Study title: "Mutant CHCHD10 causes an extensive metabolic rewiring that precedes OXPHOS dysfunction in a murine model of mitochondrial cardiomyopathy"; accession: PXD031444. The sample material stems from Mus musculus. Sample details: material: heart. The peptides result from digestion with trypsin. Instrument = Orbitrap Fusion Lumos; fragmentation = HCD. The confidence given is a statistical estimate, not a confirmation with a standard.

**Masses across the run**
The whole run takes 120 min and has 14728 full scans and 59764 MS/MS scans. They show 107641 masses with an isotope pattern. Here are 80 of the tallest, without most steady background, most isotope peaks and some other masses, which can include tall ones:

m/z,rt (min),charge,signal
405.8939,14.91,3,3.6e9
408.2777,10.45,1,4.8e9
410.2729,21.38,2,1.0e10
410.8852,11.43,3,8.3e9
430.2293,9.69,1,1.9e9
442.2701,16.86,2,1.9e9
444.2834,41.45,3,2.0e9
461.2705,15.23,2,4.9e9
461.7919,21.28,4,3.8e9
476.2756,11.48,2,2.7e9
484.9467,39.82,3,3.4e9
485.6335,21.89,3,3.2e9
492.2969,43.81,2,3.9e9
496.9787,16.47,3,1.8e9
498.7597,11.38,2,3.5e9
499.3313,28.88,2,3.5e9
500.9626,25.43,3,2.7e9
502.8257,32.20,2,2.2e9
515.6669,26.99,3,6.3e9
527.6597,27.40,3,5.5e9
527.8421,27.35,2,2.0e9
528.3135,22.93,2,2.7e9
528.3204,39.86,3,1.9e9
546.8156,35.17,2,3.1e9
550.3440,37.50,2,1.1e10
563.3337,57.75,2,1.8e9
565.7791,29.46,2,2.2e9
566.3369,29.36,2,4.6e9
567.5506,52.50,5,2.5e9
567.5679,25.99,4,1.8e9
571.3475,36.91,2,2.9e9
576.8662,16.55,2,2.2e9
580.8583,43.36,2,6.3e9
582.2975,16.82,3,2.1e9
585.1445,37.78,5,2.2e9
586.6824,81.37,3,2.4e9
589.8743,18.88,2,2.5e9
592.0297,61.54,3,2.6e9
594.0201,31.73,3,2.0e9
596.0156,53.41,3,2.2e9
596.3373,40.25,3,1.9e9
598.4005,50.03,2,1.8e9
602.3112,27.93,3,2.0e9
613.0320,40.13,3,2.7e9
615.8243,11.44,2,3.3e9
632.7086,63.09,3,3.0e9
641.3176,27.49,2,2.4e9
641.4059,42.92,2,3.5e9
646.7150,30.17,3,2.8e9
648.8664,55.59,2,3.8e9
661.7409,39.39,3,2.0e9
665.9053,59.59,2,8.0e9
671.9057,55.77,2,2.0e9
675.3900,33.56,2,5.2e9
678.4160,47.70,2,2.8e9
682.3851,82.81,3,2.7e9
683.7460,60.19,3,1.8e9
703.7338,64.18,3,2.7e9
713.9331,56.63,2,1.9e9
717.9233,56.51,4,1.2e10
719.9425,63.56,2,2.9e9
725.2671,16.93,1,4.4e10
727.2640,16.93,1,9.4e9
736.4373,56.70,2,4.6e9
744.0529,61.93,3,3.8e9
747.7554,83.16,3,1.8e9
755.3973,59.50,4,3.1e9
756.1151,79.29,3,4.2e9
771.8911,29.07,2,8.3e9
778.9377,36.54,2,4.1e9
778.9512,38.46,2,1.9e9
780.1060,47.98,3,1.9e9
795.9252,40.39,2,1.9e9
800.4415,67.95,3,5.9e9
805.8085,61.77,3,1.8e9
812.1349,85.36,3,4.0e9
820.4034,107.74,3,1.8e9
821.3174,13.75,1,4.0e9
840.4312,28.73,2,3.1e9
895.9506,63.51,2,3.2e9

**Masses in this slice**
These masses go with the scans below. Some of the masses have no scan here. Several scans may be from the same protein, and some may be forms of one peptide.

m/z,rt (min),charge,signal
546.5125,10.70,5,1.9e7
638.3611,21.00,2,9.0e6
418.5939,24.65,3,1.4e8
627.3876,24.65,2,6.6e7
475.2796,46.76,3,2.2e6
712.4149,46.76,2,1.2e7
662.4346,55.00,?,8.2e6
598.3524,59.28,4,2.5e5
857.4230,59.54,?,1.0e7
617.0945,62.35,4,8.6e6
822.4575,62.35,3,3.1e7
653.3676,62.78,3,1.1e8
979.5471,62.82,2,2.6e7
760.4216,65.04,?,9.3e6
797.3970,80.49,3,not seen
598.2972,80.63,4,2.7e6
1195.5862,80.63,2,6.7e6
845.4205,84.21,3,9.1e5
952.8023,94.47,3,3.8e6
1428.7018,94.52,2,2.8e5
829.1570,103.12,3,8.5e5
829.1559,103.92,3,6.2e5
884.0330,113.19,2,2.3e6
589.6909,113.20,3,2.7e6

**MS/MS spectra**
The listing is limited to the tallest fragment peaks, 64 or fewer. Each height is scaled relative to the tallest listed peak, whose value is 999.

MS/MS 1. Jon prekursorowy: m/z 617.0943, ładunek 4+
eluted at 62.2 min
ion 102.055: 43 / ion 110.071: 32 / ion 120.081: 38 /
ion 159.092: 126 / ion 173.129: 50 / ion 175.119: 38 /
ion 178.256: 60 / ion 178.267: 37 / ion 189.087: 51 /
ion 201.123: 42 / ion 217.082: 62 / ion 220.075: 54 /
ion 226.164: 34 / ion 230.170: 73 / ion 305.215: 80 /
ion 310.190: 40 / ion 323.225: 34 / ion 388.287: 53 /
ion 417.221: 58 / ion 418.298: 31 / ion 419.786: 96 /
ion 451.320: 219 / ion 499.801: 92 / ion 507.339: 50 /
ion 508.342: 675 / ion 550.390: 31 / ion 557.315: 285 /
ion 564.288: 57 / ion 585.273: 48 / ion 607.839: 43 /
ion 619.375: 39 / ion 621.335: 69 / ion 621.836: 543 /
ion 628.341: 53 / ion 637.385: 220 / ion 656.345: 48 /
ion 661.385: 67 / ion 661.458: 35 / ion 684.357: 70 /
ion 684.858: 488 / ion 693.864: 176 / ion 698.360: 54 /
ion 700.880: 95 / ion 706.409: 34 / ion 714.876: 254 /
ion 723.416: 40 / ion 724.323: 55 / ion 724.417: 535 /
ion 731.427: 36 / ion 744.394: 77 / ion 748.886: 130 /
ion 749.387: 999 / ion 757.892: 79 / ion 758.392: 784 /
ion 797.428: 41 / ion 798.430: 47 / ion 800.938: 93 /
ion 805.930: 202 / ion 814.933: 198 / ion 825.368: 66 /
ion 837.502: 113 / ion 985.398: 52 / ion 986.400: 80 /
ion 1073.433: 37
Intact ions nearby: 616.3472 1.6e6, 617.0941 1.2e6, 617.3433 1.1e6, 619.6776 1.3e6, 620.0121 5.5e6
Candidates, best first:
1. [+304.2071]-TK[+304.2071]C[+57.0215]DEWSIISEGK[+304.2071]	99%
Fragment assignments: 102.055: imm. E | 159.092: imm. W | 173.129: internal SI-CO | 189.087: internal SE-CO | 201.123: internal SI | 217.082: internal SE | 226.164: y1^2 | 305.215: intact tag | 310.190: y3-H2O^2 | 419.786: b2^2 | 451.320: y1 | 499.801: b3^2 | 508.342: y2 | 557.315: b4^2 | 619.375: y3-H2O | 621.836: b5^2 | 637.385: y3 | 706.409: y4-H2O | 714.876: b6^2 | 724.417: y4 | 749.387: b7-H2O^2 | 758.392: b7^2 | 805.930: b8-H2O^2 | 814.933: b8^2 | 837.502: y5

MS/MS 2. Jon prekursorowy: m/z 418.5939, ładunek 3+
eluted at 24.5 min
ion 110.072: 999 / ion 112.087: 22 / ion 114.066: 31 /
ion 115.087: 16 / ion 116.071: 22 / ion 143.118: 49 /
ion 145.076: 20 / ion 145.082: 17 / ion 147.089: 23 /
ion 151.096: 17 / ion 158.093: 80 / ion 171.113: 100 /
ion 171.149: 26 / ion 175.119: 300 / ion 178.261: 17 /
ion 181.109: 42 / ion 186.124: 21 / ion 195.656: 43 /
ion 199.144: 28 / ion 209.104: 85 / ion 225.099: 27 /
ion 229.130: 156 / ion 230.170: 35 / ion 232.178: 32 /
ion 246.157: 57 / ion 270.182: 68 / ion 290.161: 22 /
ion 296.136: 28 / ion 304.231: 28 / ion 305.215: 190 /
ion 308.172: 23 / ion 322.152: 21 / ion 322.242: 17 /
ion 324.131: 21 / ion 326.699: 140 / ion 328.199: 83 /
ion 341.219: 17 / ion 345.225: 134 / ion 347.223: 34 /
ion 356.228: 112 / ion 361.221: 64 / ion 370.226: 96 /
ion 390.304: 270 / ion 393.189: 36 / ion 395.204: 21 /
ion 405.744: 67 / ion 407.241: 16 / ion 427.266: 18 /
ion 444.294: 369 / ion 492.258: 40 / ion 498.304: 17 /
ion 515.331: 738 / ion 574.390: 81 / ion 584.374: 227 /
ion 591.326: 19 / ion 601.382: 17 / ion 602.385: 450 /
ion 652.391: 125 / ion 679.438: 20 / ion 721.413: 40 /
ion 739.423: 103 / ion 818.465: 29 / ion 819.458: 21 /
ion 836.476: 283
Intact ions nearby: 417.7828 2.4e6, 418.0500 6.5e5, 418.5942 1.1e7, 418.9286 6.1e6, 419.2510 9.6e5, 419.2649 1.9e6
Candidates, best first:
1. [+304.2071]-IPSHAVVAR	99%
Fragment assignments: 110.072: imm. H | 112.087: imm. R-NH3 | 143.118: internal AV-CO | 158.093: y1-NH3 | 171.113: internal AV | 171.149: internal VV-CO | 175.119: y1 | 181.109: internal HA-CO | 199.144: internal VV | 209.104: internal HA | 225.099: internal SH | 229.130: y2-NH3 | 246.157: y2 | 270.182: internal AVV | 296.136: internal SHA | 305.215: intact tag | 308.172: internal HAV | 322.152: internal PSH | 326.699: y6^2 | 328.199: y3-NH3 | 341.219: internal AVVA | 345.225: y3 | 361.221: b4-H2O^2 | 370.226: b4^2 | 390.304: a1 | 393.189: internal PSHA | 395.204: internal SHAV | 405.744: b5^2 | 407.241: internal HAVV | 427.266: y4-NH3 | 444.294: y4 | 492.258: internal PSHAV | 498.304: y5-NH3 | 515.331: y5 | 574.390: a3 | 584.374: b3-H2O | 591.326: internal PSHAVV | 602.385: b3 | 652.391: y6 | 721.413: y7-H2O | 739.423: y7 | 818.465: y8-H2O | 836.476: y8

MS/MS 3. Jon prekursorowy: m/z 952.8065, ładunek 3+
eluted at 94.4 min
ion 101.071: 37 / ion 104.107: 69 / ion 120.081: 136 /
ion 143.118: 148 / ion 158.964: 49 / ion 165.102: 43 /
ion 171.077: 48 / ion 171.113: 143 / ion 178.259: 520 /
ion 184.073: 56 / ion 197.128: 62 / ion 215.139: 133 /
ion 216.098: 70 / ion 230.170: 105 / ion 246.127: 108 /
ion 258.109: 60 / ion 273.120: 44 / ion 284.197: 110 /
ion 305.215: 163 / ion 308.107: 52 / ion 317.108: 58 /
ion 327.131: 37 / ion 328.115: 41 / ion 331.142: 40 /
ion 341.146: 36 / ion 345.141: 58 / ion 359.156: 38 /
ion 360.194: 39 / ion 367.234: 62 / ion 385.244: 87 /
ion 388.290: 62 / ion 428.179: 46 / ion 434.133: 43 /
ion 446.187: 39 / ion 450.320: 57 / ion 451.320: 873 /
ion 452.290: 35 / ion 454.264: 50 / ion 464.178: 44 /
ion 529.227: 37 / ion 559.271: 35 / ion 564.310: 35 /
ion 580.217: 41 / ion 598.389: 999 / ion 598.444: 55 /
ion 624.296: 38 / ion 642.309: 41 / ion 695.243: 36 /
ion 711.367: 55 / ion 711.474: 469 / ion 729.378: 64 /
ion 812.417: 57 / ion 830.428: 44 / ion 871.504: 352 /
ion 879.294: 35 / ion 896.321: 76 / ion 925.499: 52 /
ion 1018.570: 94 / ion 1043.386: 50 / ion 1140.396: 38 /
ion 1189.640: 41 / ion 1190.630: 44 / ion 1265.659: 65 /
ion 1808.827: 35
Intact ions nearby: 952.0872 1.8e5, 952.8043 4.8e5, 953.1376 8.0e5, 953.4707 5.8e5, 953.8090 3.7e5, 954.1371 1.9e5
Candidates, best first:
1. AVLTSQETLFGGSDC[+57.0215]TGNFC[+57.0215]LFK[+304.2071]	99%
Fragment assignments: 101.071: imm. Q | 120.081: imm. F | 143.118: a2 | 171.113: b2 | 197.128: internal LT-H2O | 215.139: internal LT | 216.098: internal SQ | 258.109: internal QE | 273.120: internal TGN | 284.197: b3 | 305.215: intact tag | 308.107: internal FC[+57.0215] | 317.108: internal GGSD | 327.131: internal SQE-H2O | 341.146: internal QET-H2O | 345.141: internal SQE | 359.156: internal QET | 367.234: b4-H2O | 385.244: b4 | 434.133: internal DC[+57.0215]TG | 446.187: internal TSQE | 451.320: y1 | 454.264: b5-H2O | 598.389: y2 | 711.367: b7-H2O | 711.474: y3 | 729.378: b7 | 812.417: b8-H2O | 830.428: b8 | 871.504: y4 | 925.499: b9-H2O | 1018.570: y5 | 1189.640: y7

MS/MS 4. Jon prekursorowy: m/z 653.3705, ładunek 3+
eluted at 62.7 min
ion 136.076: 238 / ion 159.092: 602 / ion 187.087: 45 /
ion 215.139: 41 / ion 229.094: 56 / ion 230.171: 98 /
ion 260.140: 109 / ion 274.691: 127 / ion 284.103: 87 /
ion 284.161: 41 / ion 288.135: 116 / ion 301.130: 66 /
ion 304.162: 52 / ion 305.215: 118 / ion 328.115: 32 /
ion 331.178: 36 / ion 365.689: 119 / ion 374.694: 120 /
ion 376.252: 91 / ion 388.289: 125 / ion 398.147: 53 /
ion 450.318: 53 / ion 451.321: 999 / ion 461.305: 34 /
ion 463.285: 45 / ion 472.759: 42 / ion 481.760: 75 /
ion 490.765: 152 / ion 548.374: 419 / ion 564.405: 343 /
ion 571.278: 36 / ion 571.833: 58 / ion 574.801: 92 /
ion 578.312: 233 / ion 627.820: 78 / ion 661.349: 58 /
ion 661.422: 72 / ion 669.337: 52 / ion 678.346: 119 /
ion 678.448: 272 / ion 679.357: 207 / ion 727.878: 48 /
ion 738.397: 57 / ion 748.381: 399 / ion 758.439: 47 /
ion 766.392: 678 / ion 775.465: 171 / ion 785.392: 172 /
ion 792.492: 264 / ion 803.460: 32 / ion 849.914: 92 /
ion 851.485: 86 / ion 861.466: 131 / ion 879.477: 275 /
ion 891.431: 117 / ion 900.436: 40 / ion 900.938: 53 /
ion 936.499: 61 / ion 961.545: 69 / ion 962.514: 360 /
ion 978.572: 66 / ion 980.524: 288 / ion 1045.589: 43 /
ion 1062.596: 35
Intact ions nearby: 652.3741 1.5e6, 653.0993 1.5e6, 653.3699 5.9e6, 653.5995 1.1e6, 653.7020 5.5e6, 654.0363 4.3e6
Candidates, best first:
1. [+304.2071]-ASDTSITWNNLK[+304.2071]	99%
Fragment assignments: 159.092: imm. W | 215.139: internal IT | 229.094: internal NN | 260.140: internal TW-CO | 288.135: internal TW | 301.130: internal WN | 305.215: intact tag | 376.252: b1 | 451.321: y1 | 463.285: b2 | 564.405: y2 | 578.312: b3 | 661.349: b4-H2O | 661.422: y3-NH3 | 678.448: y3 | 679.357: b4 | 738.397: a5 | 748.381: b5-H2O | 766.392: b5 | 775.465: y4-NH3 | 792.492: y4 | 851.485: a6 | 861.466: b6-H2O | 879.477: b6 | 961.545: y5-NH3 | 962.514: b7-H2O | 978.572: y5 | 980.524: b7 | 1062.596: y6-NH3

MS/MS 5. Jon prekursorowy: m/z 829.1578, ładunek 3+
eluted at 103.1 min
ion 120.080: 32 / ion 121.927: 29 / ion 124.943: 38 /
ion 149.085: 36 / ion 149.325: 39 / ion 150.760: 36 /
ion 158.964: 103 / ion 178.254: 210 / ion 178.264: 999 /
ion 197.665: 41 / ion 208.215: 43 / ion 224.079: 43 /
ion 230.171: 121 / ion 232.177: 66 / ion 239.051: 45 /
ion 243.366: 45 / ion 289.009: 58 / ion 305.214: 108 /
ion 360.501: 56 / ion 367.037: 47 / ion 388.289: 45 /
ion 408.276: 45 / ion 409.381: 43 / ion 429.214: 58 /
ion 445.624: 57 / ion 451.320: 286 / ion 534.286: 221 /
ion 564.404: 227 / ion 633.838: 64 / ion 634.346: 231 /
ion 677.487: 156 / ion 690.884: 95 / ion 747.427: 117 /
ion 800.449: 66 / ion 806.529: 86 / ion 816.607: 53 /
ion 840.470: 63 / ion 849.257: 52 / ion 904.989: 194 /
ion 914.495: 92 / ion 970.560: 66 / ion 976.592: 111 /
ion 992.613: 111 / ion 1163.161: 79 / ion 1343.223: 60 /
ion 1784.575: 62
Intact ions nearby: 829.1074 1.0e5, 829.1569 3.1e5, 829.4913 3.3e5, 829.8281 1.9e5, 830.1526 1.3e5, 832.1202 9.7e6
Candidates, best first:
1. [+304.2071]-NN[+0.9840]GK[+304.2071]EDLIWEILK[+304.2071]	90%
2. [+304.2071]-N[+0.9840]NGK[+304.2071]EDLIWEILK[+304.2071]	5%
Same sequence; the site is what is uncertain.
Fragment assignments (first sequence): 305.214: intact tag | 429.214: internal IWE | 451.320: y1 | 534.286: b2 | 564.404: y2 | 634.346: b6^2 | 677.487: y3 | 690.884: b7^2 | 747.427: b8^2 | 806.529: y4 | 840.470: b9^2 | 904.989: b10^2 | 976.592: y11^2 | 992.613: y5

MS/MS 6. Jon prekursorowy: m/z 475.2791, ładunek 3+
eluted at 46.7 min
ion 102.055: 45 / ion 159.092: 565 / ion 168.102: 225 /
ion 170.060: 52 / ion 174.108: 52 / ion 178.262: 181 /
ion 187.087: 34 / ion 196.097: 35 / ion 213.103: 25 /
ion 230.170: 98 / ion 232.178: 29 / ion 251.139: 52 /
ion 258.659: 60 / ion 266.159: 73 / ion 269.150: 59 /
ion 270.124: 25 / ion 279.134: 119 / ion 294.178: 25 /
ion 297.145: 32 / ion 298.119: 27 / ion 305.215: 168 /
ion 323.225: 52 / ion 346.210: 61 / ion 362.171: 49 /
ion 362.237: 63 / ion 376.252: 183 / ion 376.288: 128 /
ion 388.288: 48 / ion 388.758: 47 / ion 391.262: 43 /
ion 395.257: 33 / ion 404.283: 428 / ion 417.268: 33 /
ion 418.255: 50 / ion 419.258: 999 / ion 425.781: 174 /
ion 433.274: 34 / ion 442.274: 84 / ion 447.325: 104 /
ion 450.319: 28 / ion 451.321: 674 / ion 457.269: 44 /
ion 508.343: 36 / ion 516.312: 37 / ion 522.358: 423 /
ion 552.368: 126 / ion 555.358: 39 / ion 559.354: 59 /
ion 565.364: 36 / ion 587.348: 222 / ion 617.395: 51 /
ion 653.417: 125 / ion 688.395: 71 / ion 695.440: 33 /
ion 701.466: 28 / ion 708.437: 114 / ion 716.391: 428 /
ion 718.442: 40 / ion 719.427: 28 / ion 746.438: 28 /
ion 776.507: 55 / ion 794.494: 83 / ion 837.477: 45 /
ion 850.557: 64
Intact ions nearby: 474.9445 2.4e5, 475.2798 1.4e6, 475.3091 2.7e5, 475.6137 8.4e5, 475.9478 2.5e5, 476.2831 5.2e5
Candidates, best first:
1. [+304.2071]-NPAEWAK[+304.2071]	99%
Fragment assignments: 102.055: imm. E | 159.092: imm. W | 305.215: intact tag | 346.210: y3-NH3^2 | 391.262: a1 | 419.258: b1 | 451.321: y1 | 516.312: b2 | 522.358: y2 | 559.354: a3 | 587.348: b3 | 688.395: a4 | 708.437: y3 | 716.391: b4 | 837.477: y4

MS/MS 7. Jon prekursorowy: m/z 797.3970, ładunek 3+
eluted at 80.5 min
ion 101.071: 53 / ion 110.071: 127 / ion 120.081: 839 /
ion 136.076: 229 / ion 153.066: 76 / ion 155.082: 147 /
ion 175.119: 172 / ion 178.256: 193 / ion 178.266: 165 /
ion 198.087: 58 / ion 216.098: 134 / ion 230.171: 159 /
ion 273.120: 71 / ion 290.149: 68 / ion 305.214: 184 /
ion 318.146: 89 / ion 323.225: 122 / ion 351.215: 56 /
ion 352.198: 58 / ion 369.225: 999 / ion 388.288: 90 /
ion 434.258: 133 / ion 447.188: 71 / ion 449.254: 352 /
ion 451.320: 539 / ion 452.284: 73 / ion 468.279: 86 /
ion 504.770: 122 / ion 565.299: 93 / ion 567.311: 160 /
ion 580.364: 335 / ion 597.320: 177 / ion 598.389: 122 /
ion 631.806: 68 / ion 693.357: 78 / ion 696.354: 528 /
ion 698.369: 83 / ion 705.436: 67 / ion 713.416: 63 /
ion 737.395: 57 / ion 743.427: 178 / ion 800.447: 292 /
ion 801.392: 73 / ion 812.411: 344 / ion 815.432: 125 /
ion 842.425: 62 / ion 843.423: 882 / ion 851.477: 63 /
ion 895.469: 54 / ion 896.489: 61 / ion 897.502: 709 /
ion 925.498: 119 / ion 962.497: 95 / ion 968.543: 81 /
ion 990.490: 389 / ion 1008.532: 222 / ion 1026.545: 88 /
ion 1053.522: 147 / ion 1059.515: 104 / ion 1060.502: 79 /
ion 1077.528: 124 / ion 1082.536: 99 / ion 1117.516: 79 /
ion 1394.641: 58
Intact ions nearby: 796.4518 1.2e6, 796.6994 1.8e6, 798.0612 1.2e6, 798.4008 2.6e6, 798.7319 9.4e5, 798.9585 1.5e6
Candidates, best first:
1. [+304.2071]-FDEFFSQGC[+57.0215]APGYEK[+304.2071]	99%
Fragment assignments: 101.071: imm. Q | 120.081: imm. F | 136.076: imm. Y | 155.082: internal PG | 198.087: internal SQ-H2O | 216.098: internal SQ | 273.120: internal SQG | 305.214: intact tag | 318.146: internal PGY | 447.188: internal PGYE | 449.254: y5^2 | 451.320: y1 | 452.284: b1 | 567.311: b2 | 580.364: y2 | 696.354: b3 | 743.427: y3 | 800.447: y4 | 815.432: a4 | 843.423: b4 | 897.502: y5 | 962.497: a5 | 968.543: y6 | 990.490: b5 | 1059.515: b6-H2O | 1077.528: b6

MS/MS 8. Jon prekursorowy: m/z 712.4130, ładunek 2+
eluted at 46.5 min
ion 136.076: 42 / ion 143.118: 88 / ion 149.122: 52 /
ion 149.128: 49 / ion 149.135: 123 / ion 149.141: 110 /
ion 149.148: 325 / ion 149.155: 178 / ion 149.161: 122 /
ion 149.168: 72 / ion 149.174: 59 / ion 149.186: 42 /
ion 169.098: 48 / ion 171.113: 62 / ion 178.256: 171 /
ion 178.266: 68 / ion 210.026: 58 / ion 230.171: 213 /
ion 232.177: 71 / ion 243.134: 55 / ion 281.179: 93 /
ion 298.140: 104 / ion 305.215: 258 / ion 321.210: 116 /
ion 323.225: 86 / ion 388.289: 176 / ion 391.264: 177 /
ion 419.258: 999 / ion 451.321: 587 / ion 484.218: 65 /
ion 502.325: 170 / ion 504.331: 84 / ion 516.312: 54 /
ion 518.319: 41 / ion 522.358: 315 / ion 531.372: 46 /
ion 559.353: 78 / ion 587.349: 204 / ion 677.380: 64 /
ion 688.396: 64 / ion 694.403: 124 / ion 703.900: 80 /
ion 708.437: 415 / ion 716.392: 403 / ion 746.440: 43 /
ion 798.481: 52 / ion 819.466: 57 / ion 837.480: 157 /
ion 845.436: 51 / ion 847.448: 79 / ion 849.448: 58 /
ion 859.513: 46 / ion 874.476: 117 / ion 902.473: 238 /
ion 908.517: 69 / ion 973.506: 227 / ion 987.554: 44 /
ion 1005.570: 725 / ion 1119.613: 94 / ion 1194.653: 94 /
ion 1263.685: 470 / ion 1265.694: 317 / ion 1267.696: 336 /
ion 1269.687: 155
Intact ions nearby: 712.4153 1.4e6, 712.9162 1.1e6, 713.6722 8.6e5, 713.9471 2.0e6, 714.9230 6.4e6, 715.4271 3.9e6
Same neutral mass as scan 6, at another charge and at about the same time. Recurring here: scan 6's b1, b2, b3, b4, y1, y2, y3 and y4.
Candidates, best first:
1. [+304.2071]-NPAEWAK[+304.2071]	99%
Fragment assignments: 169.098: internal PA | 298.140: internal PAE | 305.215: intact tag | 391.264: a1 | 419.258: b1 | 451.321: y1 | 484.218: internal PAEW | 516.312: b2 | 522.358: y2 | 559.353: a3 | 587.349: b3 | 688.396: a4 | 703.900: parent-NH3^2 | 708.437: y3 | 716.392: b4 | 819.466: y4-H2O | 837.480: y4 | 874.476: a5 | 902.473: b5 | 908.517: y5 | 973.506: b6 | 987.554: y6-H2O | 1005.570: y6

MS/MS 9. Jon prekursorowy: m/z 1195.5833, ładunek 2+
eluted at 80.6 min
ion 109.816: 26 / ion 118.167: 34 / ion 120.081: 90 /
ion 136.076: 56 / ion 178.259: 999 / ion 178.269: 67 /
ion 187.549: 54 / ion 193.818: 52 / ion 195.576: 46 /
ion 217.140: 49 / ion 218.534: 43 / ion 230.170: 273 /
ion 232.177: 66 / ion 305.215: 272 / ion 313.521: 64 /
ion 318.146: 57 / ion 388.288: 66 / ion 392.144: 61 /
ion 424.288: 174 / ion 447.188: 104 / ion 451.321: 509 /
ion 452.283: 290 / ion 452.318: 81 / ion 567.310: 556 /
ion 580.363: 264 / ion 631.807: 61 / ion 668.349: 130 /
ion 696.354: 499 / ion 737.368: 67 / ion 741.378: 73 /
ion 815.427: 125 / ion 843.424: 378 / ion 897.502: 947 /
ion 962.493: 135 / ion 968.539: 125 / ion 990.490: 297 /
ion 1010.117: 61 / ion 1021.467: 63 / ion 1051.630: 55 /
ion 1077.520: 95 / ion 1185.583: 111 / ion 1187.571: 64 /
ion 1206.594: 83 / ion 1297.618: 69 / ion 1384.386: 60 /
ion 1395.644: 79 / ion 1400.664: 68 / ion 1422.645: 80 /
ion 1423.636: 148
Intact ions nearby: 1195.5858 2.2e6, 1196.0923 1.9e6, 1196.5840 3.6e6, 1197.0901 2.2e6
Same neutral mass as scan 7, in a different charge state and at about the same time. Recurring here: that scan's b3, b4, b5, b6, y1, y2, y5 and y6.
Candidates, best first:
1. [+304.2071]-FDEFFSQGC[+57.0215]APGYEK[+304.2071]	99%
Fragment assignments: 120.081: imm. F | 136.076: imm. Y | 305.215: intact tag | 318.146: internal PGY | 392.144: internal DEF | 424.288: a1 | 447.188: internal PGYE | 451.321: y1 | 452.283: b1 | 567.310: b2 | 580.363: y2 | 696.354: b3 | 815.427: a4 | 843.424: b4 | 897.502: y5 | 962.493: a5 | 968.539: y6 | 990.490: b5 | 1077.520: b6 | 1185.583: y8 | 1187.571: b7-H2O | 1422.645: b9

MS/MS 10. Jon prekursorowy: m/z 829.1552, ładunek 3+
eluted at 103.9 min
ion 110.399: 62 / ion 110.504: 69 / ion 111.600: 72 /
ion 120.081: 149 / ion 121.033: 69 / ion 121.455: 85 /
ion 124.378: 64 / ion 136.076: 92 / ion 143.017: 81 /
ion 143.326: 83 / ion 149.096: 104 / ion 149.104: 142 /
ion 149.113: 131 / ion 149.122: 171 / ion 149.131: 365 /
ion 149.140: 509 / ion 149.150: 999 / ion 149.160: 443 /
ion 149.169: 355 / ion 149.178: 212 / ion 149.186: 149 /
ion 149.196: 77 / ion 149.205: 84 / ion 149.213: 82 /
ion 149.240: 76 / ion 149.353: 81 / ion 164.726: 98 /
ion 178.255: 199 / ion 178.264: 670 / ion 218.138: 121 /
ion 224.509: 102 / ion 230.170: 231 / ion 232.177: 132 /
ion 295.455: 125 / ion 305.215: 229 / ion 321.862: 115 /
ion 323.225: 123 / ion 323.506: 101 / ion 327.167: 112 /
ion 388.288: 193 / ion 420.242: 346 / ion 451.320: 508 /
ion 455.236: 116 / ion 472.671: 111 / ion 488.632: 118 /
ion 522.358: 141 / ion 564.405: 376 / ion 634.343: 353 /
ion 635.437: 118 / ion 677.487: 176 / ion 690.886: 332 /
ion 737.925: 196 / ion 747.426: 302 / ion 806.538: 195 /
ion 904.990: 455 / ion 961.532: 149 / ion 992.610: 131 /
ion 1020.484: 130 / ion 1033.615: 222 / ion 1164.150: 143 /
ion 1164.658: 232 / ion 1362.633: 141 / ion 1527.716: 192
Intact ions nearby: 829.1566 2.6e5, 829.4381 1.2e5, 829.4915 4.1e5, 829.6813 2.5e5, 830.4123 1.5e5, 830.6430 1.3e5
The same precursor as scan 5. A modification may sit on another residue here, which would move the fragments between the two sites. Shared peaks include that scan's b7^2, b8^2, b10^2, y1, y2, y3, y4 and y5.
Candidates, best first:
1. [+304.2071]-N[+0.9840]NGK[+304.2071]EDLIWEILK[+304.2071]	95%
Fragment assignments: 305.215: intact tag | 420.242: b1 | 451.320: y1 | 564.405: y2 | 634.343: b6^2 | 677.487: y3 | 690.886: b7^2 | 747.426: b8^2 | 806.538: y4 | 904.990: b10^2 | 961.532: b11^2 | 992.610: y5 | 1033.615: y12^2

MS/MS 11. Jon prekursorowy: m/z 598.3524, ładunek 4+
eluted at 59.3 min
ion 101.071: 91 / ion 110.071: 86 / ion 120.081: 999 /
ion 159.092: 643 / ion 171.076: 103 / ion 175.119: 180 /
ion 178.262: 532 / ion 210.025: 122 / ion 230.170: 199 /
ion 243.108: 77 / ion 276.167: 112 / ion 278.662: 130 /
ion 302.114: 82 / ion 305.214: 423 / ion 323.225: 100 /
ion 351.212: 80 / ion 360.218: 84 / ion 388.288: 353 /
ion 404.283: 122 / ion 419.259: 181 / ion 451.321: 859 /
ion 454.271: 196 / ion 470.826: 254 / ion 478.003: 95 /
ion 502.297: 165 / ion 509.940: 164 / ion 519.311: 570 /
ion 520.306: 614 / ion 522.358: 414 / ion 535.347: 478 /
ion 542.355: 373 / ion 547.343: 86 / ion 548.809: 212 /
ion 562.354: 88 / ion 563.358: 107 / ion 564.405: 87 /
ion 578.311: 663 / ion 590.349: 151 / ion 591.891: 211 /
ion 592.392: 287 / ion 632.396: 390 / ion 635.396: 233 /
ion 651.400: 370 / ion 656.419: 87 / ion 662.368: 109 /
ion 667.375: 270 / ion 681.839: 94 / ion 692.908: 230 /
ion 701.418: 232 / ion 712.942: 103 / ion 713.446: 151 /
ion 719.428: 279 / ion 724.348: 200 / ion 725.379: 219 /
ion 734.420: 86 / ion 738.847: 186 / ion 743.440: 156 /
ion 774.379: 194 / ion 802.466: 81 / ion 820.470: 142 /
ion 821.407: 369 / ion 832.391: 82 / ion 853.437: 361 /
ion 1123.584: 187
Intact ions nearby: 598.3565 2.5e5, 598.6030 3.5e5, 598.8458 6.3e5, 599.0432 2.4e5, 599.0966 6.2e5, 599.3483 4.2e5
Candidates, best first:
1. [+304.2071]-GTDFQLNQLEGK[+304.2071]K[+304.2071]	99%
Fragment assignments: 101.071: imm. Q | 120.081: imm. F | 305.214: intact tag | 451.321: y1 | 470.826: y3^2 | 535.347: y4^2 | 578.311: b3 | 591.891: y5^2 | 592.392: y5^2 iso1 | 712.942: y7^2 | 713.446: y7^2 iso1 | 725.379: b4 | 853.437: b5
Probable second peptide in the scan: [+304.2071]-VDLSTSTDWK[+304.2071]EAK[+304.2071], 4+, precursor 598.85. Ions: 519.311: b2 | 522.358: y2 | 632.396: b3 | 651.400: y3 | 719.428: b4 | 820.470: b5 | 1123.584: b8

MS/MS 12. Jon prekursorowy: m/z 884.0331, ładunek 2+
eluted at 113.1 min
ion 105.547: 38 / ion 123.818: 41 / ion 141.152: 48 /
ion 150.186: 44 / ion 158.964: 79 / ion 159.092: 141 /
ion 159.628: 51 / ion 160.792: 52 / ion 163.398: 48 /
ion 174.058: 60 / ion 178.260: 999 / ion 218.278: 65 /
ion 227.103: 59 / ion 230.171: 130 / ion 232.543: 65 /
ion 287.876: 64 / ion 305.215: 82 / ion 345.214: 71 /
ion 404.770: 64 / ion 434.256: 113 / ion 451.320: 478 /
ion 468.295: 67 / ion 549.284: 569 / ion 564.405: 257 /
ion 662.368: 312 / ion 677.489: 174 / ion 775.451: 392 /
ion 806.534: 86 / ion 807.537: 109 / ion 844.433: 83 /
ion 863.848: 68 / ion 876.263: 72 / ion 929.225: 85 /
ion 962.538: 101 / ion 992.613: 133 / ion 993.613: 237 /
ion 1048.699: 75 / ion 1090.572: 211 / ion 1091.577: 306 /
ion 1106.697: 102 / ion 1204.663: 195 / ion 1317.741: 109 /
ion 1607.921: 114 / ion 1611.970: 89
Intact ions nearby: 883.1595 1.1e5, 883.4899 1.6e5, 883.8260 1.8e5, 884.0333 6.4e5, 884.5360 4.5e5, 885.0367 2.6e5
Compared with scan 10, the neutral mass is about 718.39 Da lighter. Recurring here: that scan's y1, y2, y3, y4 and y5.
Candidates, best first:
1. [+304.2071]-EDLIWEILK[+304.2071]	99%
Fragment assignments: 159.092: imm. W | 305.215: intact tag | 434.256: b1 | 451.320: y1 | 549.284: b2 | 564.405: y2 | 662.368: b3 | 677.489: y3 | 775.451: b4 | 806.534: y4 | 992.613: y5 | 1090.572: b6

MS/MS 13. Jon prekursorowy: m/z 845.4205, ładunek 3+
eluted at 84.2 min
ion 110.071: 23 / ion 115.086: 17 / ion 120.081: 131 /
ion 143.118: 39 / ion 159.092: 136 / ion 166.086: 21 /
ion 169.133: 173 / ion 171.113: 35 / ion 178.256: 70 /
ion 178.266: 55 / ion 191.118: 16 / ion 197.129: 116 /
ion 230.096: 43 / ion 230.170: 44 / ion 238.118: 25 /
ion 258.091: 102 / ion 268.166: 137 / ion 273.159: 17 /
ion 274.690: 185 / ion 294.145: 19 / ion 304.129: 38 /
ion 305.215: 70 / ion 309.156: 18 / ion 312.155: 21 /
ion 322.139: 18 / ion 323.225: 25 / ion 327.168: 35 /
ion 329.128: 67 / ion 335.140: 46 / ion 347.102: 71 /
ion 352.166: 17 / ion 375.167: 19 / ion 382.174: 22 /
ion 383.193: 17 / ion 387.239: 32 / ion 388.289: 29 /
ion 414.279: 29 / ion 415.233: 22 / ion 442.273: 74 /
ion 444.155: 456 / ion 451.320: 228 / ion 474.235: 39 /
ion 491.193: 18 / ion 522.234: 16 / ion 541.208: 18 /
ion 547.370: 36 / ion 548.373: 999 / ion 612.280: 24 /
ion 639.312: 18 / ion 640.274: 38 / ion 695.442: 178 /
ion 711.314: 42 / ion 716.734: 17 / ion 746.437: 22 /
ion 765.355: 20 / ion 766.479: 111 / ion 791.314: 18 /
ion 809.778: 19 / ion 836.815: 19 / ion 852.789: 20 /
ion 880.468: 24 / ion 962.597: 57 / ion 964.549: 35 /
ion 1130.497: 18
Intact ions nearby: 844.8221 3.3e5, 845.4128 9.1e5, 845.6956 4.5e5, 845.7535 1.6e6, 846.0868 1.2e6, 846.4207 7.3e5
Candidates, best first:
1. AVSSFFSGSC[+57.0215]VPC[+57.0215]ADPVAFPK[+304.2071]	90%
Fragment assignments: 120.081: imm. F | 143.118: a2 | 169.133: internal VP-CO | 171.113: b2 | 197.129: internal VP | 230.096: internal PC[+57.0215]-CO | 258.091: internal PC[+57.0215] | 268.166: internal PVA | 274.690: y2^2 | 304.129: internal SSF-H2O | 305.215: intact tag | 312.155: internal DPV | 322.139: internal SSF | 327.168: b4-H2O | 329.128: internal PC[+57.0215]A | 347.102: internal C[+57.0215]AD | 382.174: internal SFF | 383.193: internal ADPV | 415.233: internal PVAF | 444.155: internal PC[+57.0215]AD | 451.320: y1 | 474.235: b5-H2O | 541.208: internal PC[+57.0215]ADP | 548.373: y2 | 639.312: b6 | 640.274: internal PC[+57.0215]ADPV | 695.442: y3 | 765.355: b8-H2O | 766.479: y4 | 962.597: y6

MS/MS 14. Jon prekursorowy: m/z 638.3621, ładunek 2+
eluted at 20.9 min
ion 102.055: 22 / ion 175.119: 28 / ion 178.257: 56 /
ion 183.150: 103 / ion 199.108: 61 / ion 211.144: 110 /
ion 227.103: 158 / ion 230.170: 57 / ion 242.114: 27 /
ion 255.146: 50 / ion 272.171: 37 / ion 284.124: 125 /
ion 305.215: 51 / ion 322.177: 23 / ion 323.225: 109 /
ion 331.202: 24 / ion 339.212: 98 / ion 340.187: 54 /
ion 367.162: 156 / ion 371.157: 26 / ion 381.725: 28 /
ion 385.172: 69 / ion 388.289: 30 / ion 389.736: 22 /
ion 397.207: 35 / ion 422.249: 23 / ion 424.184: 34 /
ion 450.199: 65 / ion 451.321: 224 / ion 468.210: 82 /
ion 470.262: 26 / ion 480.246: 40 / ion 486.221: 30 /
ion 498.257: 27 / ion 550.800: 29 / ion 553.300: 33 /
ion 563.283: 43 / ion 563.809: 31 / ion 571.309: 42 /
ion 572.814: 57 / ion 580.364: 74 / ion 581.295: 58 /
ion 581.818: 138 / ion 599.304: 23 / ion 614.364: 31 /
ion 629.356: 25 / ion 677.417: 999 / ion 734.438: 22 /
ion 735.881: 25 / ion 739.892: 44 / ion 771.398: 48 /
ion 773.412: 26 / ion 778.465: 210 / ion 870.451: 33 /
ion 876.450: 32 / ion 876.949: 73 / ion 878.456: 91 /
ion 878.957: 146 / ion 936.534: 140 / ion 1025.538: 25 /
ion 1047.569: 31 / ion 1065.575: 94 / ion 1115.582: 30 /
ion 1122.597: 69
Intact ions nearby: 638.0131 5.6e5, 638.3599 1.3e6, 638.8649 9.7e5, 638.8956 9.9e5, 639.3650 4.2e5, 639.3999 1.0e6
Candidates, best first:
1. LPEGTTPEK[+304.2071]	99%
Fragment assignments: 102.055: imm. E | 183.150: a2 | 199.108: internal TP | 211.144: b2 | 227.103: internal PE | 284.124: internal PEG | 305.215: intact tag | 322.177: b3-H2O | 340.187: b3 | 385.172: internal PEGT | 389.736: y4^2 | 397.207: b4 | 451.321: y1 | 470.262: a5 | 480.246: b5-H2O | 486.221: internal PEGTT | 498.257: b5 | 571.309: a6 | 572.814: y8-H2O^2 | 580.364: y2 | 581.295: b6-H2O | 581.818: y8^2 | 599.304: b6 | 629.356: parent-H2O^2 | 677.417: y3 | 778.465: y4 | 936.534: y6 | 1047.569: y7-H2O | 1065.575: y7

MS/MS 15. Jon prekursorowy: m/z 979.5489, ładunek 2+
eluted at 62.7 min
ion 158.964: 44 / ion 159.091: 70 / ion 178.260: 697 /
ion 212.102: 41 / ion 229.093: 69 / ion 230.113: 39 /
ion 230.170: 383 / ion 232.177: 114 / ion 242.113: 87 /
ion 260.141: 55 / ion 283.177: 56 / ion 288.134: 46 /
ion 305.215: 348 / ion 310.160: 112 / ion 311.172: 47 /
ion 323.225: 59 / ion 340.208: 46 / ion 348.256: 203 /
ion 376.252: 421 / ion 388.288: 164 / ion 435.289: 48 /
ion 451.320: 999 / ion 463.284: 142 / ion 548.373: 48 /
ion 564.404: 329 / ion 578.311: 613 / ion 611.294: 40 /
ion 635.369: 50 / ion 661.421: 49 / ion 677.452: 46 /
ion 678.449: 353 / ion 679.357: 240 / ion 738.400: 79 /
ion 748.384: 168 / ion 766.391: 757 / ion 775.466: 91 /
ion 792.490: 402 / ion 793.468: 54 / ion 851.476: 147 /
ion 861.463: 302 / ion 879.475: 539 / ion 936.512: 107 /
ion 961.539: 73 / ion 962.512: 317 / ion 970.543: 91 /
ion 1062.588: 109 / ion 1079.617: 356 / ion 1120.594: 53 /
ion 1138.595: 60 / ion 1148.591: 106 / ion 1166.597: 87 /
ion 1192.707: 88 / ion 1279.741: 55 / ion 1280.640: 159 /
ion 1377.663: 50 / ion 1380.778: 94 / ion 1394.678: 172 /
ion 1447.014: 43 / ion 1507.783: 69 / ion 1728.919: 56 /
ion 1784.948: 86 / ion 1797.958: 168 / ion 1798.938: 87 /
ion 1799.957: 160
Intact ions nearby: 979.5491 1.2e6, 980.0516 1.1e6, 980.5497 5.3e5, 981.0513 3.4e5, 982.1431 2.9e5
Same neutral mass as scan 4, in a different charge state and at about the same time. Recurring here: scan 4's b3, b4, b5, b6, y1, y2, y3 and y4.
Candidates, best first:
1. [+304.2071]-ASDTSITWNNLK[+304.2071]	99%
Fragment assignments: 159.091: imm. W | 229.093: internal NN | 260.141: internal TW-CO | 288.134: internal TW | 305.215: intact tag | 348.256: a1 | 376.252: b1 | 435.289: a2 | 451.320: y1 | 463.284: b2 | 564.404: y2 | 578.311: b3 | 661.421: y3-NH3 | 678.449: y3 | 679.357: b4 | 738.400: a5 | 748.384: b5-H2O | 766.391: b5 | 775.466: y4-NH3 | 792.490: y4 | 851.476: a6 | 861.463: b6-H2O | 879.475: b6 | 961.539: y5-NH3 | 962.512: b7-H2O | 970.543: parent-H2O^2 | 1062.588: y6-NH3 | 1079.617: y6 | 1148.591: b8-H2O | 1166.597: b8 | 1192.707: y7 | 1279.741: y8 | 1280.640: b9 | 1377.663: b10-NH3 | 1380.778: y9 | 1394.678: b10 | 1507.783: b11

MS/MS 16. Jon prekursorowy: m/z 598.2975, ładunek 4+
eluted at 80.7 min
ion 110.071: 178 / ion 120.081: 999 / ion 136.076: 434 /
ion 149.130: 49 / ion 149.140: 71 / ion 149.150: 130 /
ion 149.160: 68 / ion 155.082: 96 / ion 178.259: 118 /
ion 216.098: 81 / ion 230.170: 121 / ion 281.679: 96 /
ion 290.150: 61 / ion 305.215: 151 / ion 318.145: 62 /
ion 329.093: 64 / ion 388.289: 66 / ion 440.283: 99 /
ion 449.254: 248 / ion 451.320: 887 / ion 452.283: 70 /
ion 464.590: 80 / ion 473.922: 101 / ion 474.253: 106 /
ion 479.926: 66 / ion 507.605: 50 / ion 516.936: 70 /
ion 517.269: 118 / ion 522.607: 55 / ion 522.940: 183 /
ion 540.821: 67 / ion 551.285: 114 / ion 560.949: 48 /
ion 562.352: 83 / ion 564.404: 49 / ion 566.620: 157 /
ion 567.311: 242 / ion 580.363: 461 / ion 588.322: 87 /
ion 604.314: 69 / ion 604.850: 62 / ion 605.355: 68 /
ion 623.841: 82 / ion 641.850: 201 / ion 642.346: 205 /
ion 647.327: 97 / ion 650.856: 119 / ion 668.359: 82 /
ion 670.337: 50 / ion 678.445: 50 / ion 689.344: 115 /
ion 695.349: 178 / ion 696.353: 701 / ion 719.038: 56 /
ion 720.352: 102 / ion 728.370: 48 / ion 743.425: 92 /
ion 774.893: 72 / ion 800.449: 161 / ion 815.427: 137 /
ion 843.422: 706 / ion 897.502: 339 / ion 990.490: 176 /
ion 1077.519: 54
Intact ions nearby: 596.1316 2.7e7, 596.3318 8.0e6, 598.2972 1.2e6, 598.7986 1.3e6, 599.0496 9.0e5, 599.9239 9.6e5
The same neutral mass as scan 7, in a different charge state and at about the same time. Shared peaks include scan 7's b5, b6, y1, y2, y3, y4, y5 and y5^2.
Candidates, best first:
1. [+304.2071]-FDEFFSQGC[+57.0215]APGYEK[+304.2071]	99%
Fragment assignments: 120.081: imm. F | 136.076: imm. Y | 155.082: internal PG | 216.098: internal SQ | 281.679: y2-H2O^2 | 305.215: intact tag | 318.145: internal PGY | 449.254: y5^2 | 451.320: y1 | 452.283: b1 | 562.352: y2-H2O | 567.311: b2 | 580.363: y2 | 668.359: a3 | 696.353: b3 | 743.425: y3 | 800.449: y4 | 815.427: a4 | 843.422: b4 | 897.502: y5 | 990.490: b5 | 1077.519: b6

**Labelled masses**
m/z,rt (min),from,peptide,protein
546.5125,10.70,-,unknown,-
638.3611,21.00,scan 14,LPEGTTPEK[+304.2071],Tf
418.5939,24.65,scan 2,[+304.2071]-IPSHAVVAR,Tf
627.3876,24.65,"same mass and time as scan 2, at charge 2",[+304.2071]-IPSHAVVAR,Tf
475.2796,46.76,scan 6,[+304.2071]-NPAEWAK[+304.2071],Tf
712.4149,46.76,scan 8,[+304.2071]-NPAEWAK[+304.2071],Tf
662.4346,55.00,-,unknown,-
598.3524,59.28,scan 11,[+304.2071]-GTDFQLNQLEGK[+304.2071]K[+304.2071],Tf
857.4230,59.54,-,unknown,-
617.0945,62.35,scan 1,[+304.2071]-TK[+304.2071]C[+57.0215]DEWSIISEGK[+304.2071],Tf
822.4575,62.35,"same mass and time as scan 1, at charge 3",[+304.2071]-TK[+304.2071]C[+57.0215]DEWSIISEGK[+304.2071],Tf
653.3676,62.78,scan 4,[+304.2071]-ASDTSITWNNLK[+304.2071],Tf
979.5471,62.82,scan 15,[+304.2071]-ASDTSITWNNLK[+304.2071],Tf
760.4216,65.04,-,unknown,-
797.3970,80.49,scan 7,[+304.2071]-FDEFFSQGC[+57.0215]APGYEK[+304.2071],Tf
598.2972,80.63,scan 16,[+304.2071]-FDEFFSQGC[+57.0215]APGYEK[+304.2071],Tf
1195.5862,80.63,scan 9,[+304.2071]-FDEFFSQGC[+57.0215]APGYEK[+304.2071],Tf
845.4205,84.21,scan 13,AVSSFFSGSC[+57.0215]VPC[+57.0215]ADPVAFPK[+304.2071],Tf
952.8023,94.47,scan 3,AVLTSQETLFGGSDC[+57.0215]TGNFC[+57.0215]LFK[+304.2071],Tf
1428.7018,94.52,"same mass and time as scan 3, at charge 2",AVLTSQETLFGGSDC[+57.0215]TGNFC[+57.0215]LFK[+304.2071],Tf
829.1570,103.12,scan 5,[+304.2071]-NN[+0.9840]GK[+304.2071]EDLIWEILK[+304.2071] (site uncertain),Tf
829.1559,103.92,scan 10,[+304.2071]-N[+0.9840]NGK[+304.2071]EDLIWEILK[+304.2071],Tf
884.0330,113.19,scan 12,[+304.2071]-EDLIWEILK[+304.2071],Tf
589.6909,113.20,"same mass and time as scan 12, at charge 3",[+304.2071]-EDLIWEILK[+304.2071],Tf

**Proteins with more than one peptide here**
- Scans 1, 2, 3, 4, 5, 6, 7, 8, 9, 10, 11, 12, 13, 14, 15 and 16: 11 peptides of Serotransferrin (Tf, Q921I1). These scans cover residues 123-135, 168-188, 265-273, 275-287, 371-383, 456-467, 498-512, 566-572, 619-641 and 659-667 of its 697 residues.